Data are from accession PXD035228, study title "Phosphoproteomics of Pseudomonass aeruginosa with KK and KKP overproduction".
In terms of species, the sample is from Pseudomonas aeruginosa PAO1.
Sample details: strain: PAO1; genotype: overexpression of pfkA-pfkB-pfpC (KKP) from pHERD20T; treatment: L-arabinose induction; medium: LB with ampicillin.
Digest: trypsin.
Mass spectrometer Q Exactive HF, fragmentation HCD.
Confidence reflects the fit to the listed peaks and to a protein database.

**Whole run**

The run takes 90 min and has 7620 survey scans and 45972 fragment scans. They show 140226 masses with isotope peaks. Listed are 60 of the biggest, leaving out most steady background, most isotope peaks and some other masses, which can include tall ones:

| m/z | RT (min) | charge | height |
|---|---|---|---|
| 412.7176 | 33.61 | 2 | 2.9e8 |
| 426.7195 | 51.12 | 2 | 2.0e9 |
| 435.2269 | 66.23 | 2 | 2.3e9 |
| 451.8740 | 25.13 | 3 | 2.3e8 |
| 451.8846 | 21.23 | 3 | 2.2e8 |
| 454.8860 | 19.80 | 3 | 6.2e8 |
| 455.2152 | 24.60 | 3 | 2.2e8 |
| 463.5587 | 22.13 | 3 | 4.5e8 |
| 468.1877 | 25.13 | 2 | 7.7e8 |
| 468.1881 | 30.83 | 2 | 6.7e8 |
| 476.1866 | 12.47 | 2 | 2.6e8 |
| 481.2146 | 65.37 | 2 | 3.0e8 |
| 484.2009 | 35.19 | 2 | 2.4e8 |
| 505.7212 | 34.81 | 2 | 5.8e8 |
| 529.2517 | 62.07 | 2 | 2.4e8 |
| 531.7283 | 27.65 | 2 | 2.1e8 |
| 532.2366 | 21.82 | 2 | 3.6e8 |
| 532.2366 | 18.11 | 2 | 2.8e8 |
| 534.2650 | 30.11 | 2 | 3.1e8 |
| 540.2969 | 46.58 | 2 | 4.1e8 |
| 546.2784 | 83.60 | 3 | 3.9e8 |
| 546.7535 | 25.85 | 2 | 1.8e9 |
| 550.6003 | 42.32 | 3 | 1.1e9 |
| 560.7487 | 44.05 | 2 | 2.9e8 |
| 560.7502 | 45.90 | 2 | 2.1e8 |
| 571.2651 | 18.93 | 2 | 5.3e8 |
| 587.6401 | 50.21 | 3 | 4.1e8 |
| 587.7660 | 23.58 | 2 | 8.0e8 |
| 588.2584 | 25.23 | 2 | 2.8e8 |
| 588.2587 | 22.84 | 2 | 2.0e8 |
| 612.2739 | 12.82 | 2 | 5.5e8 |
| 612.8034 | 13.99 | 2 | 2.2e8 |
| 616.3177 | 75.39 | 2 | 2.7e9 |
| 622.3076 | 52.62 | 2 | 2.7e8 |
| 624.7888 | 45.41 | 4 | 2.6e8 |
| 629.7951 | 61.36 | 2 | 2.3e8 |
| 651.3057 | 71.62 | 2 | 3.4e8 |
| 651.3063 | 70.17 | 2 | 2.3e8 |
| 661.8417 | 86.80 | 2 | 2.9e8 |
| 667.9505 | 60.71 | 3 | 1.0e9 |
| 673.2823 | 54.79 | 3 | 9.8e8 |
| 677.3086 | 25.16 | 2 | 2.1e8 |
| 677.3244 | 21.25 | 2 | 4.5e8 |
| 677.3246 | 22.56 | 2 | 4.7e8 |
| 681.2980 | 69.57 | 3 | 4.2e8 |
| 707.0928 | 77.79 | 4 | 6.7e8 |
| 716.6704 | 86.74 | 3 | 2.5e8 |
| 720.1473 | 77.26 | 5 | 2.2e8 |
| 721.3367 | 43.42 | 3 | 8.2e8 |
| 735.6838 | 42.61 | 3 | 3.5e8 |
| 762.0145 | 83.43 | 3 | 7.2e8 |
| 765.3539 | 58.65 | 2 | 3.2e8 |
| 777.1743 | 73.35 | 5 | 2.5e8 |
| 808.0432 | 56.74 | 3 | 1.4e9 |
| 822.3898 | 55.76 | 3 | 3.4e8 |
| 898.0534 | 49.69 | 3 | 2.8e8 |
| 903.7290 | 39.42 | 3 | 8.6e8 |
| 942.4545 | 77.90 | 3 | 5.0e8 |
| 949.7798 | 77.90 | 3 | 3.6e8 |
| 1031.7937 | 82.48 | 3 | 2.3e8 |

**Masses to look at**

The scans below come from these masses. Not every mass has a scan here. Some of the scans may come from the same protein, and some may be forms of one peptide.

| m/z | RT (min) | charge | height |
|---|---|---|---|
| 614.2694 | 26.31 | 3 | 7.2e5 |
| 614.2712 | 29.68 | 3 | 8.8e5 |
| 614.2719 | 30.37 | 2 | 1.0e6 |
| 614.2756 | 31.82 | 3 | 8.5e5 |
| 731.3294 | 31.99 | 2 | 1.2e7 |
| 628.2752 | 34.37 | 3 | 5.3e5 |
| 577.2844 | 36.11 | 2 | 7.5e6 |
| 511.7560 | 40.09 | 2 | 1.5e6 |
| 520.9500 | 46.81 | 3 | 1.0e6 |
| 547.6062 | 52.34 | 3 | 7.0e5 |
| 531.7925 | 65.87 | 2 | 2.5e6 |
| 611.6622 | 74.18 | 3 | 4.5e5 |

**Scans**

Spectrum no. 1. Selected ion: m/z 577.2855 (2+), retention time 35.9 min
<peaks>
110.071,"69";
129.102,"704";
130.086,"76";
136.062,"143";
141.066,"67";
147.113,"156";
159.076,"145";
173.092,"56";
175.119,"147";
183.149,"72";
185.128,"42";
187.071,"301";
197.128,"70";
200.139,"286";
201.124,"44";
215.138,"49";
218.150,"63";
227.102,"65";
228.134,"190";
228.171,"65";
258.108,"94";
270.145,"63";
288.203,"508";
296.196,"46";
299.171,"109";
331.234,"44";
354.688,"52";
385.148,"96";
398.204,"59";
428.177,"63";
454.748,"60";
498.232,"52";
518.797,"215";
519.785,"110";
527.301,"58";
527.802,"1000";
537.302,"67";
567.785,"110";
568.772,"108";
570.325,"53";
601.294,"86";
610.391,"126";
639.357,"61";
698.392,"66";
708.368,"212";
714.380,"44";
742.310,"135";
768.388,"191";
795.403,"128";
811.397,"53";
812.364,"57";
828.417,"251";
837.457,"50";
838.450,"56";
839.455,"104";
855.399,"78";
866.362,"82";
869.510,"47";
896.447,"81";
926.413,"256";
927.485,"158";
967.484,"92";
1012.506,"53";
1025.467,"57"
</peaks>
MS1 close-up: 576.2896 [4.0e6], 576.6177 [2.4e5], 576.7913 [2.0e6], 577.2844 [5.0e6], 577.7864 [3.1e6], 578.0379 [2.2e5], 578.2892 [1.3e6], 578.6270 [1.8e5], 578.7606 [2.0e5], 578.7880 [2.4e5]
Leading candidate: KVNIDT[Phospho]DLR (99%)
Ions assigned: [(175.119, "y1"), (228.171, "b2"), (288.203, "y2"), (568.772, "prec-17^2"), (570.325, "b5"), (601.294, "y5-98"), (714.380, "y6-98"), (768.388, "b7-98"), (828.417, "y7-98"), (866.362, "b7"), (927.485, "y8-98"), (1025.467, "y8")]

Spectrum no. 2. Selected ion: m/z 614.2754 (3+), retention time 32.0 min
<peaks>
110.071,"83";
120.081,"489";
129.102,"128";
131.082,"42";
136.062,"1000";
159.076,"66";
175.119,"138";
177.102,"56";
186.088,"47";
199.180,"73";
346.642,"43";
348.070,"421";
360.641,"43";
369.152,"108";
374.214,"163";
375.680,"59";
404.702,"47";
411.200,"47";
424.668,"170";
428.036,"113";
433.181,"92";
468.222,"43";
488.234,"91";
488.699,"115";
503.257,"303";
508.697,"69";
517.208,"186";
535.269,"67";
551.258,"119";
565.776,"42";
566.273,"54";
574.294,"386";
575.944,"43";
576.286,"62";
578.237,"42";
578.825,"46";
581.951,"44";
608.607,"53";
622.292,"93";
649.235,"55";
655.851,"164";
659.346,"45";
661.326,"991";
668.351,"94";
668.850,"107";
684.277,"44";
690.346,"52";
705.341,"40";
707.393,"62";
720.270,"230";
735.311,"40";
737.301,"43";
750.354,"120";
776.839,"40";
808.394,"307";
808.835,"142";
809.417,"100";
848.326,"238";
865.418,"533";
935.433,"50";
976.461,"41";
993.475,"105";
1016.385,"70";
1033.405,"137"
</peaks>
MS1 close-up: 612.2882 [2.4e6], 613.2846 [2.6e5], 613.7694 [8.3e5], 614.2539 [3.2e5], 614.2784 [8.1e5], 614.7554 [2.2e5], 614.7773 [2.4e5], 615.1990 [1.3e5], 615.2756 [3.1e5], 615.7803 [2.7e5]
Leading candidate: SSVHS[Phospho]AAQQGFSAEAQR (80%) / SS[Phospho]VHSAAQQGFSAEAQR (10%) / S[Phospho]SVHSAAQQGFSAEAQR (10%)
These differ only in where the modification sits.
Ions assigned (top candidate): [(110.071, "immonium H"), (120.081, "immonium F"), (131.082, "internal-SA-28"), (159.076, "internal-SA"), (175.119, "y1"), (186.088, "internal-QG"), (360.641, "b7^2"), (374.214, "y3"), (375.680, "b8-98^2"), (404.702, "y7^2"), (411.200, "b4"), (424.668, "b8^2"), (468.222, "b10-98^2"), (488.234, "y9-18^2"), (488.699, "b9^2"), (503.257, "y4"), (508.697, "b10-17^2"), (517.208, "b10^2"), (551.258, "b6-98"), (574.294, "y5"), (622.292, "b7-98"), (649.235, "b6"), (661.326, "y6"), (720.270, "b7"), (750.354, "b8-98"), (808.394, "y7"), (848.326, "b8"), (865.418, "y8"), (935.433, "b10-98"), (993.475, "y9"), (1016.385, "b10-17"), (1033.405, "b10")]

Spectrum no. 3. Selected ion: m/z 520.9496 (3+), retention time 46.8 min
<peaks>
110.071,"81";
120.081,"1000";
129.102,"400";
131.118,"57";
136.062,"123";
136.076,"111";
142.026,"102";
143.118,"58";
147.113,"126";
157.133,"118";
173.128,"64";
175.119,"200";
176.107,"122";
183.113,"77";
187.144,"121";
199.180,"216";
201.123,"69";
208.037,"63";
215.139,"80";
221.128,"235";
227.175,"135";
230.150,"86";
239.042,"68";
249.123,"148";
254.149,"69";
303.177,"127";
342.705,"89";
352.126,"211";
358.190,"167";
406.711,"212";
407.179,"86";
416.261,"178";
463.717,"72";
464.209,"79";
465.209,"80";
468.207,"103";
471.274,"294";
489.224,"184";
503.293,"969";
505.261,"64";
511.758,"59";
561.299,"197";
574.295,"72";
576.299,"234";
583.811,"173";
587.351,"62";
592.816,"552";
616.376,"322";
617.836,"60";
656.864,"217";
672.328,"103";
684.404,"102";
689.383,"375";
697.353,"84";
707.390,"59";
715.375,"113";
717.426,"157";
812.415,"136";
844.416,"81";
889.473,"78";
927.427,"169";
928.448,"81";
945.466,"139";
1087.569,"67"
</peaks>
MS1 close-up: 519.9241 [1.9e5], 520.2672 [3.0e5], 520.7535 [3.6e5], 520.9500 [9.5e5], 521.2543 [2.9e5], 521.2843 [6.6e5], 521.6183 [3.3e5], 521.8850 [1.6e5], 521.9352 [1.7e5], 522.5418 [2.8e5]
Leading candidate: FTKPPTGDTLSIQR (99%)
Ions assigned: [(120.081, "immonium F"), (173.128, "internal-LS-28"), (175.119, "y1"), (183.113, "internal-LS-18"), (187.144, "internal-TL-28"), (201.123, "internal-LS"), (215.139, "internal-TL"), (221.128, "a2"), (230.150, "internal-TK"), (249.123, "b2"), (303.177, "y2"), (416.261, "y3"), (468.207, "internal-PPTGD"), (503.293, "y4"), (583.811, "y11-18^2"), (592.816, "y11^2"), (616.376, "y5"), (656.864, "y12^2"), (707.390, "y13^2"), (717.426, "y6"), (844.416, "b8"), (889.473, "y8"), (928.448, "b9-17"), (945.466, "b9"), (1087.569, "y10")]

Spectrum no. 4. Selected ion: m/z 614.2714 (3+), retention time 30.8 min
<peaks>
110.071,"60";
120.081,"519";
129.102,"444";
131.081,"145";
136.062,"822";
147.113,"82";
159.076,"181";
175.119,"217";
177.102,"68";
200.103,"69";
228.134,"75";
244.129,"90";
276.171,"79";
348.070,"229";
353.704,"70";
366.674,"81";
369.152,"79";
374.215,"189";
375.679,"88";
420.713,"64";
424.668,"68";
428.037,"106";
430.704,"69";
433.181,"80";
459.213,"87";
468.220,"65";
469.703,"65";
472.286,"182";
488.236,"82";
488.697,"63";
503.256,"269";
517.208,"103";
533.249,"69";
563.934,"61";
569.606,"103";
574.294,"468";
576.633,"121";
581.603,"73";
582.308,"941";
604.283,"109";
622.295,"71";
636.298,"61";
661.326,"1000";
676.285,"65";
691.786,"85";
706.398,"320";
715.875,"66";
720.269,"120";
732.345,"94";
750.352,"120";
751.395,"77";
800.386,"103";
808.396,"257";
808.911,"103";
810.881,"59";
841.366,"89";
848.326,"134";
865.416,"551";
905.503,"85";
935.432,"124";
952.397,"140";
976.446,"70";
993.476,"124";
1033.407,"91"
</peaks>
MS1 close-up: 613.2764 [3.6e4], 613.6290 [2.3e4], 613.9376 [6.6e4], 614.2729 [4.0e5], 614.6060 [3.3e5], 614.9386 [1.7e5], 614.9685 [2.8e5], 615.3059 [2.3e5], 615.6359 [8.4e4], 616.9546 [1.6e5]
Leading candidate: SSVHS[Phospho]AAQQGFSAEAQR (45%) / S[Phospho]SVHSAAQQGFSAEAQR (30%) / SS[Phospho]VHSAAQQGFSAEAQR (25%)
These differ only in where the modification sits.
Ions assigned (top candidate): [(110.071, "immonium H"), (120.081, "immonium F"), (131.081, "internal-SA-28"), (159.076, "internal-SA"), (175.119, "y1"), (200.103, "internal-AQ"), (374.215, "y3"), (375.679, "b8-98^2"), (424.668, "b8^2"), (468.220, "b10-98^2"), (488.236, "y9-18^2"), (488.697, "b9^2"), (503.256, "y4"), (517.208, "b10^2"), (574.294, "y5"), (622.295, "b7-98"), (661.326, "y6"), (720.269, "b7"), (750.352, "b8-98"), (808.396, "y7"), (848.326, "b8"), (865.416, "y8"), (935.432, "b10-98"), (976.446, "y9-17"), (993.476, "y9"), (1033.407, "b10")]

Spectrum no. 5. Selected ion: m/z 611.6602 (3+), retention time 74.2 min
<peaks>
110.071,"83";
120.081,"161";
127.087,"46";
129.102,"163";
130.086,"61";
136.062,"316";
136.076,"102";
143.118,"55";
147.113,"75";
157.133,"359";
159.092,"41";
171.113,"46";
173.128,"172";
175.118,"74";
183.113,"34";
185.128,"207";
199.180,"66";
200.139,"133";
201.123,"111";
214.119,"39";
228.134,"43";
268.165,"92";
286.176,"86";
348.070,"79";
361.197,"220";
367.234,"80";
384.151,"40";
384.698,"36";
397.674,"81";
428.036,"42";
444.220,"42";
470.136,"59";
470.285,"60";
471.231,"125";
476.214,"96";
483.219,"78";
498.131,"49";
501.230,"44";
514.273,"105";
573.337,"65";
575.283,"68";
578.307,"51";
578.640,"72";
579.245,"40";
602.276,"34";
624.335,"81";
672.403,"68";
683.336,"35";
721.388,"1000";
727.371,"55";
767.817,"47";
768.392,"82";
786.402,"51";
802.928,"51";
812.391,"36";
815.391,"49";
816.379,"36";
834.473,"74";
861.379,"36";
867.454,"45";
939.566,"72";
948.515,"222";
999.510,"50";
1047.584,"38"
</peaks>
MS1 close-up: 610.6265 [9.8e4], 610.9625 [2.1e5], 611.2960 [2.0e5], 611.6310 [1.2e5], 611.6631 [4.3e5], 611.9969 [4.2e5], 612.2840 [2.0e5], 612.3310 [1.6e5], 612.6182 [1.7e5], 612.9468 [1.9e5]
Leading candidate: AITVN[Deamidated]GQTVNIPSYQVK (95%)
Ions assigned: [(129.102, "y1-18"), (130.086, "y1-17"), (136.076, "immonium Y"), (147.113, "y1"), (157.133, "a2"), (173.128, "internal-TV-28"), (183.113, "internal-TV-18"), (185.128, "b2"), (200.139, "internal-NI-28"), (201.123, "internal-TV"), (214.119, "internal-VN"), (228.134, "internal-NI"), (268.165, "b3-18"), (286.176, "b3"), (361.197, "y6^2"), (367.234, "b4-18"), (476.214, "internal-PSYQ"), (575.283, "internal-PSYQV"), (624.335, "y5"), (721.388, "y6"), (768.392, "b8-18"), (786.402, "b8"), (834.473, "y7"), (867.454, "b9-18"), (948.515, "y8"), (999.510, "b10"), (1047.584, "y9")]

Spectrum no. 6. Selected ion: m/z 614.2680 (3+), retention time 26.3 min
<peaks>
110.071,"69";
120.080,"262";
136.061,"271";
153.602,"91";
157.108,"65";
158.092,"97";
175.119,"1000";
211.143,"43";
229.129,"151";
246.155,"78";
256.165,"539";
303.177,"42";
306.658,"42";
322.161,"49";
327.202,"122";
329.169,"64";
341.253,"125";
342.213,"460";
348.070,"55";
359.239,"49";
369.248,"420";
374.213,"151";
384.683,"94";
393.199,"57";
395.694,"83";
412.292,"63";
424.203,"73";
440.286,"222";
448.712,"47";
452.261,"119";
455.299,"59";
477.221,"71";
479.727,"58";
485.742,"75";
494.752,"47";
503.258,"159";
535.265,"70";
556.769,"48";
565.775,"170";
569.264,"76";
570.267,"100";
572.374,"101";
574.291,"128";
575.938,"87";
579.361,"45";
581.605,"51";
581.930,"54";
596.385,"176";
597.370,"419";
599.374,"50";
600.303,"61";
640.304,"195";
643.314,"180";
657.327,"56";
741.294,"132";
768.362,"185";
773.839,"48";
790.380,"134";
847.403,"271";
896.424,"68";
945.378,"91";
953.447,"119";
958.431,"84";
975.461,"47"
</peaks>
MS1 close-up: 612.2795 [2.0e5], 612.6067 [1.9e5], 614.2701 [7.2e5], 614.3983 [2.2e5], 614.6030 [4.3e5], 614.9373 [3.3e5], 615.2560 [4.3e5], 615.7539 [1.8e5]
Leading candidate: SSVHSAAQQGFS[Phospho]AEAQR (99%)
Ions assigned: [(110.071, "immonium H"), (120.080, "immonium F"), (157.108, "y1-18"), (158.092, "y1-17"), (175.119, "y1"), (303.177, "y2"), (322.161, "y6-98^2"), (374.213, "y3"), (384.683, "b8^2"), (395.694, "y7-98^2"), (424.203, "y8-98^2"), (448.712, "b9^2"), (477.221, "b10^2"), (503.258, "y4"), (569.264, "b6"), (574.291, "y5"), (581.605, "prec-98^3"), (640.304, "b7"), (643.314, "y6-98"), (741.294, "y6"), (768.362, "b8"), (790.380, "y7-98"), (847.403, "y8-98"), (896.424, "b9"), (945.378, "y8"), (953.447, "b10"), (975.461, "y9-98")]

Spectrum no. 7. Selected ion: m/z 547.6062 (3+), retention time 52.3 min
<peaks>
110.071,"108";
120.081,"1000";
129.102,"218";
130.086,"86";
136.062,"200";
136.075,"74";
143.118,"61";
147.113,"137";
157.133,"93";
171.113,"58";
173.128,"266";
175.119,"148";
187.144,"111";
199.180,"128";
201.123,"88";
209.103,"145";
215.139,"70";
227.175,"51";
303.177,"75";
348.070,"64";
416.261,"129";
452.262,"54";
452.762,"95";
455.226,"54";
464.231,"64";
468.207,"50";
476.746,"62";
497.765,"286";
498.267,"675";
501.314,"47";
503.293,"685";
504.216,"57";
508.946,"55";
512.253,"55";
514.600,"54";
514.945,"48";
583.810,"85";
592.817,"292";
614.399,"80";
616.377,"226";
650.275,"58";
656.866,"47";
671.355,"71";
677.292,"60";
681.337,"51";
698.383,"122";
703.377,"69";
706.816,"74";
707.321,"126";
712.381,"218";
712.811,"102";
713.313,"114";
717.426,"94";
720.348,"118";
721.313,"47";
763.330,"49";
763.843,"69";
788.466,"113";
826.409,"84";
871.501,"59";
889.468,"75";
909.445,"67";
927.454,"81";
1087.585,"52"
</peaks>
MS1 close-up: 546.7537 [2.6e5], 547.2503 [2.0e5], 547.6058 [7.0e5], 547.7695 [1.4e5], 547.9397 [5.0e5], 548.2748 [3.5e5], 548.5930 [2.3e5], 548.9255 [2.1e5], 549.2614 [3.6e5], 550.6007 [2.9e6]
Against scan 3, the neutral mass is about 79.97 Da heavier. Shared peaks include scan 3's y2, y3, y4, y5, y6, y8, y11^2 and y12^2.
Leading candidate: FT[Phospho]KPPTGDTLSIQR (95%) / FTKPPT[Phospho]GDTLSIQR (5%)
These differ only in where the modification sits.
Ions assigned (top candidate): [(120.081, "immonium F"), (173.128, "internal-LS-28"), (175.119, "y1"), (187.144, "internal-TL-28"), (201.123, "internal-LS"), (215.139, "internal-TL"), (303.177, "y2"), (416.261, "y3"), (464.231, "b9-98^2"), (468.207, "internal-PPTGD"), (503.293, "y4"), (504.216, "b9-18^2"), (514.945, "prec-98^3"), (583.810, "y11-18^2"), (592.817, "y11^2"), (616.377, "y5"), (656.866, "y12^2"), (698.383, "y13-98^2"), (717.426, "y6"), (826.409, "b8-98"), (889.468, "y8"), (927.454, "b9-98")]

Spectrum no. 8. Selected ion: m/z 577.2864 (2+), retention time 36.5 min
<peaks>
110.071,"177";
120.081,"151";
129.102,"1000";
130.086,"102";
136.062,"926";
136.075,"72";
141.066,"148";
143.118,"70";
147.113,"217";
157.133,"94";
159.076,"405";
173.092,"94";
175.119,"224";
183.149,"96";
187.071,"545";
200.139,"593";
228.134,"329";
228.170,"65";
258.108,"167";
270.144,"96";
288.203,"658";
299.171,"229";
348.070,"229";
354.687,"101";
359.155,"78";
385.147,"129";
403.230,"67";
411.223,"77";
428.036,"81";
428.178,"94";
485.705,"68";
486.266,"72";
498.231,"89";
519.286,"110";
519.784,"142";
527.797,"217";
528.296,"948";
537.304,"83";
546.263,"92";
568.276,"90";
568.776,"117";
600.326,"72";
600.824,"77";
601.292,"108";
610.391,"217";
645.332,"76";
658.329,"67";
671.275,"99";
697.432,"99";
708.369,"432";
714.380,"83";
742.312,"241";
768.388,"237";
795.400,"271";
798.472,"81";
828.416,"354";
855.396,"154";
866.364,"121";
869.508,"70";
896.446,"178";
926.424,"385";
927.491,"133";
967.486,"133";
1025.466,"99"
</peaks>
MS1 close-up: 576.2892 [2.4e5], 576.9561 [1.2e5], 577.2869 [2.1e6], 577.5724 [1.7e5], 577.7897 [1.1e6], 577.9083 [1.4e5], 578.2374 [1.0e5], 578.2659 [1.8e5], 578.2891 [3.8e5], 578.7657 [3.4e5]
Same precursor as scan 1. The peaks in common include scan 1's b2, b7, y1, y2 and y8.
Leading candidate: KVNIDT[Phospho]DLR (99%)
Ions assigned: [(175.119, "y1"), (228.170, "b2"), (288.203, "y2"), (403.230, "y3"), (486.266, "y4-98"), (528.296, "prec-98^2"), (568.276, "prec-18^2"), (568.776, "prec-17^2"), (601.292, "y5-98"), (714.380, "y6-98"), (768.388, "b7-98"), (828.416, "y7-98"), (866.364, "b7"), (927.491, "y8-98"), (1025.466, "y8")]

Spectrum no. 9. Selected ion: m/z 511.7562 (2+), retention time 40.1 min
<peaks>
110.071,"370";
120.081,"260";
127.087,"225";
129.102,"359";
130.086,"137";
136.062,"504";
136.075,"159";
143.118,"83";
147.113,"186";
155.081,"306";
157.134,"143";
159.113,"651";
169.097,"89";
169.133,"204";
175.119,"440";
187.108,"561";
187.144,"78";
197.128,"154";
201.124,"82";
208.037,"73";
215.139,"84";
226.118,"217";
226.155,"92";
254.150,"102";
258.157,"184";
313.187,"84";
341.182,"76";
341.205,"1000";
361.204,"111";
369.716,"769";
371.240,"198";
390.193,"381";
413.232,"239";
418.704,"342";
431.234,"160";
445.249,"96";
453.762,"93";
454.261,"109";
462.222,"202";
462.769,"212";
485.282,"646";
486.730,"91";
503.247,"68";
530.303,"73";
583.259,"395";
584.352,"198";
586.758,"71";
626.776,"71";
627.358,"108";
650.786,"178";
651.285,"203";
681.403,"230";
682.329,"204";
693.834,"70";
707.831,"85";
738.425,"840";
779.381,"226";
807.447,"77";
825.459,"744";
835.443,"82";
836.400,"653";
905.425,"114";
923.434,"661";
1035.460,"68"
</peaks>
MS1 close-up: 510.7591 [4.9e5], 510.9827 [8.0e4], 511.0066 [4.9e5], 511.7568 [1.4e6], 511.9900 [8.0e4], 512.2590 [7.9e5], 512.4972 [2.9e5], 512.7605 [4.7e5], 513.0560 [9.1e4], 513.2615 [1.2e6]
Leading candidate: VSGPVNLT[Phospho]R (99%)
Ions assigned: [(127.087, "internal-GP-28"), (155.081, "internal-GP"), (159.113, "a2"), (169.097, "b2-18"), (169.133, "internal-PV-28"), (175.119, "y1"), (187.108, "b2"), (197.128, "internal-PV"), (226.118, "b3-18"), (254.150, "internal-GPV"), (258.157, "y2-98"), (313.187, "a4"), (341.182, "b4"), (341.205, "y6-98^2"), (369.716, "y7-98^2"), (371.240, "y3-98"), (390.193, "y6^2"), (413.232, "y8-98^2"), (418.704, "y7^2"), (462.222, "y8^2"), (462.769, "prec-98^2"), (485.282, "y4-98"), (503.247, "prec-17^2"), (583.259, "y4"), (584.352, "y5-98"), (681.403, "y6-98"), (682.329, "y5"), (738.425, "y7-98"), (779.381, "y6"), (825.459, "y8-98"), (836.400, "y7"), (905.425, "y8-18"), (923.434, "y8")]

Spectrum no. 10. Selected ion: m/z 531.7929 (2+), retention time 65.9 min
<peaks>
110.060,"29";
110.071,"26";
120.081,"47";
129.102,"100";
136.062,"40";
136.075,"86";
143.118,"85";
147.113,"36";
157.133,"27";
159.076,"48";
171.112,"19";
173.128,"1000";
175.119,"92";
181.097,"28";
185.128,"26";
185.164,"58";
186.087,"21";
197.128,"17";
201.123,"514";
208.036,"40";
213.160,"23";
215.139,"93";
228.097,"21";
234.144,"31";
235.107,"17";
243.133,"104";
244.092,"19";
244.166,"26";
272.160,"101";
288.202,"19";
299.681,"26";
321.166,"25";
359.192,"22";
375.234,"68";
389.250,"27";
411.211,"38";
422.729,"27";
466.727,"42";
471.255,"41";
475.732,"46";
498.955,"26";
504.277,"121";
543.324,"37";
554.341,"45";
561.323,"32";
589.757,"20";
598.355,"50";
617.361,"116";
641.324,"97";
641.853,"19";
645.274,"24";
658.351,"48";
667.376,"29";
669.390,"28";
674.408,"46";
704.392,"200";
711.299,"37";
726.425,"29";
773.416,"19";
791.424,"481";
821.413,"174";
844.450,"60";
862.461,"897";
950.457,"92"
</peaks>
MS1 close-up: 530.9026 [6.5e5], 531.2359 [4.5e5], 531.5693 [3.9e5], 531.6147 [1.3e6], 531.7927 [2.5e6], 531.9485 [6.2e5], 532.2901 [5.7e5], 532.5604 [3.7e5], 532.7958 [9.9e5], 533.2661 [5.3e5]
Leading candidate: SLASSLESLR (99%)
Ions assigned: [(157.133, "internal-LA-28"), (159.076, "internal-AS"), (173.128, "a2"), (175.119, "y1"), (185.128, "internal-LA"), (201.123, "b2"), (215.139, "internal-LE-28"), (243.133, "internal-LE"), (244.166, "a3"), (272.160, "b3"), (288.202, "y2"), (359.192, "b4"), (375.234, "y3"), (422.729, "y8-18^2"), (504.277, "y4"), (617.361, "y5"), (704.392, "y6"), (773.416, "y7-18"), (791.424, "y7"), (844.450, "y8-18"), (862.461, "y8")]

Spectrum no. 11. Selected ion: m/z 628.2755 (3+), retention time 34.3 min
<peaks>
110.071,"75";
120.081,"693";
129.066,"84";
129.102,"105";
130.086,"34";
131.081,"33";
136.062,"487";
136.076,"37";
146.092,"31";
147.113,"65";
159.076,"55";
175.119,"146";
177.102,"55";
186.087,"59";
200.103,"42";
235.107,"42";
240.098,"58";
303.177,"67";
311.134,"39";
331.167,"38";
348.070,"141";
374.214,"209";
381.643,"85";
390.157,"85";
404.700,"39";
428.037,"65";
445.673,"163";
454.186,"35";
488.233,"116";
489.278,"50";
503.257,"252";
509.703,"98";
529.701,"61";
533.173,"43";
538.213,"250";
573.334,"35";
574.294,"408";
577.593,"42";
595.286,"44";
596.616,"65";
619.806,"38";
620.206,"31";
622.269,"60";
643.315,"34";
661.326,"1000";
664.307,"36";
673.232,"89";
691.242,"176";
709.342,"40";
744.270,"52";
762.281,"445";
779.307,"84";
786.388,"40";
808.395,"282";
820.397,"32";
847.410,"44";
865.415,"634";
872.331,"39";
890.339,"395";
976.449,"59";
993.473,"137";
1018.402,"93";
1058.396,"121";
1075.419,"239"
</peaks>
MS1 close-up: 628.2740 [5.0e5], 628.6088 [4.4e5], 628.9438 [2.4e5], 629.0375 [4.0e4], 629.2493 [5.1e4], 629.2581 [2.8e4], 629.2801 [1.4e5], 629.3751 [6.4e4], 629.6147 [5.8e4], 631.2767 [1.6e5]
Compared with scan 6, the neutral mass is about 42.02 Da heavier. Shared peaks include that scan's y1, y2, y3, y4 and y5.
Leading candidate: [Acetyl]-SS[Phospho]VHSAAQQGFSAEAQR (50%) / [Acetyl]-S[Phospho]SVHSAAQQGFSAEAQR (45%)
These differ only in where the modification sits.
Ions assigned (top candidate): [(110.071, "immonium H"), (120.081, "immonium F"), (131.081, "internal-SA-28"), (159.076, "internal-SA"), (175.119, "y1"), (186.087, "internal-QG"), (200.103, "internal-AQ"), (235.107, "internal-FS"), (303.177, "y2"), (331.167, "y6^2"), (374.214, "y3"), (381.643, "b7^2"), (404.700, "y7^2"), (445.673, "b8^2"), (488.233, "y9-18^2"), (503.257, "y4"), (509.703, "b9^2"), (529.701, "b10-17^2"), (533.173, "b4"), (538.213, "b10^2"), (574.294, "y5"), (620.206, "b5"), (622.269, "prec-18^3"), (643.315, "y6-18"), (661.326, "y6"), (664.307, "b7-98"), (673.232, "b6-18"), (691.242, "b6"), (744.270, "b7-18"), (762.281, "b7"), (808.395, "y7"), (847.410, "y8-18"), (865.415, "y8"), (872.331, "b8-18"), (890.339, "b8"), (976.449, "y9-17"), (993.473, "y9"), (1018.402, "b9"), (1058.396, "b10-17"), (1075.419, "b10")]

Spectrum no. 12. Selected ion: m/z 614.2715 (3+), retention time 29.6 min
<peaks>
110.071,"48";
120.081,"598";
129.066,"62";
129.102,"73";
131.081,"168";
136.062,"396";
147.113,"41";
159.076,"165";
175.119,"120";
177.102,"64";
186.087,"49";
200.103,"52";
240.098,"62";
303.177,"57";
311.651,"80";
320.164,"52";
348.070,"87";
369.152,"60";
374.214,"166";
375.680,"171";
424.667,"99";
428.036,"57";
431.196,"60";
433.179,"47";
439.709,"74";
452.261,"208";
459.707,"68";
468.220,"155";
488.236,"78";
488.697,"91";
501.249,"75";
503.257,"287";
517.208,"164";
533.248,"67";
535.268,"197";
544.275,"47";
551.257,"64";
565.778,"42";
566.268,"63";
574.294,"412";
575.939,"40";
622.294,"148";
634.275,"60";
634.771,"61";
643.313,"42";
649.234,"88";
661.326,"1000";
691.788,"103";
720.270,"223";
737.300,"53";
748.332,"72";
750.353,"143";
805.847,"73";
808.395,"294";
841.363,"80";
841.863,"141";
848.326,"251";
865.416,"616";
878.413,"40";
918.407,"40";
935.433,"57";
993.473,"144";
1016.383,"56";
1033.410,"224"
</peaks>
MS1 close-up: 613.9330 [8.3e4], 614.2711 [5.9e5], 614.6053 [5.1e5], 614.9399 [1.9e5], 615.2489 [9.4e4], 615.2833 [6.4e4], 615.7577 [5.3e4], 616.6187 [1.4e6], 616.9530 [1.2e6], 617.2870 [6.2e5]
Leading candidate: SS[Phospho]VHSAAQQGFSAEAQR (35%) / SSVHS[Phospho]AAQQGFSAEAQR (30%) / S[Phospho]SVHSAAQQGFSAEAQR (30%)
These differ only in where the modification sits.
Ions assigned (top candidate): [(110.071, "immonium H"), (120.081, "immonium F"), (131.081, "internal-SA-28"), (159.076, "internal-SA"), (175.119, "y1"), (186.087, "internal-QG"), (200.103, "internal-AQ"), (303.177, "y2"), (311.651, "b7-98^2"), (374.214, "y3"), (375.680, "b8-98^2"), (424.667, "b8^2"), (439.709, "b9-98^2"), (468.220, "b10-98^2"), (488.236, "y9-18^2"), (488.697, "b9^2"), (503.257, "y4"), (517.208, "b10^2"), (551.257, "b6-98"), (574.294, "y5"), (622.294, "b7-98"), (643.313, "y6-18"), (649.234, "b6"), (661.326, "y6"), (720.270, "b7"), (750.353, "b8-98"), (808.395, "y7"), (848.326, "b8"), (865.416, "y8"), (878.413, "b9-98"), (935.433, "b10-98"), (993.473, "y9"), (1016.383, "b10-17"), (1033.410, "b10")]

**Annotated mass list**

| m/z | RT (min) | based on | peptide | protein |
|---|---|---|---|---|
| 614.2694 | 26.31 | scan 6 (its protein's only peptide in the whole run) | SSVHSAAQQGFS[Phospho]AEAQR | Methyltransferase type 11 domain-containing protein (Q9I5X8) (rests on one peptide) |
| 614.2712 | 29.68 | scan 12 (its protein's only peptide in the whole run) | SS[Phospho]VHSAAQQGFSAEAQR (site uncertain) | Methyltransferase type 11 domain-containing protein (Q9I5X8) (rests on one peptide) |
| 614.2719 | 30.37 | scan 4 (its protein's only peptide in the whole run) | SSVHS[Phospho]AAQQGFSAEAQR (site uncertain) | Methyltransferase type 11 domain-containing protein (Q9I5X8) (rests on one peptide) |
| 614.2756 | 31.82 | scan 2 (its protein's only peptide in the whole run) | SSVHS[Phospho]AAQQGFSAEAQR (site uncertain) | Methyltransferase type 11 domain-containing protein (Q9I5X8) (rests on one peptide) |
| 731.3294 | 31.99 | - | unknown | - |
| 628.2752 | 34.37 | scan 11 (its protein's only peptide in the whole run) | [Acetyl]-SS[Phospho]VHSAAQQGFSAEAQR (site uncertain) | Methyltransferase type 11 domain-containing protein (Q9I5X8) (rests on one peptide) |
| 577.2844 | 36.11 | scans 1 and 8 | KVNIDT[Phospho]DLR | fba |
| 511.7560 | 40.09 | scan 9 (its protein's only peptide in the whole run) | VSGPVNLT[Phospho]R | ppk (rests on one peptide) |
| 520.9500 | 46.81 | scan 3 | FTKPPTGDTLSIQR | fba |
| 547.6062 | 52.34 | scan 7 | FT[Phospho]KPPTGDTLSIQR (site uncertain) | fba |
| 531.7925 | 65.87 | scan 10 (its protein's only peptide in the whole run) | SLASSLESLR | pilO (rests on one peptide) |
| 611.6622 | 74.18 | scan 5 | AITVN[Deamidated]GQTVNIPSYQVK | rpsD |

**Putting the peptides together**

- Scans 1, 3, 7 and 8: 2 peptides of Fructose-bisphosphate aldolase (fba, Q9I5Y1). These scans cover residues 203-216 and 273-281 of its 354 residues.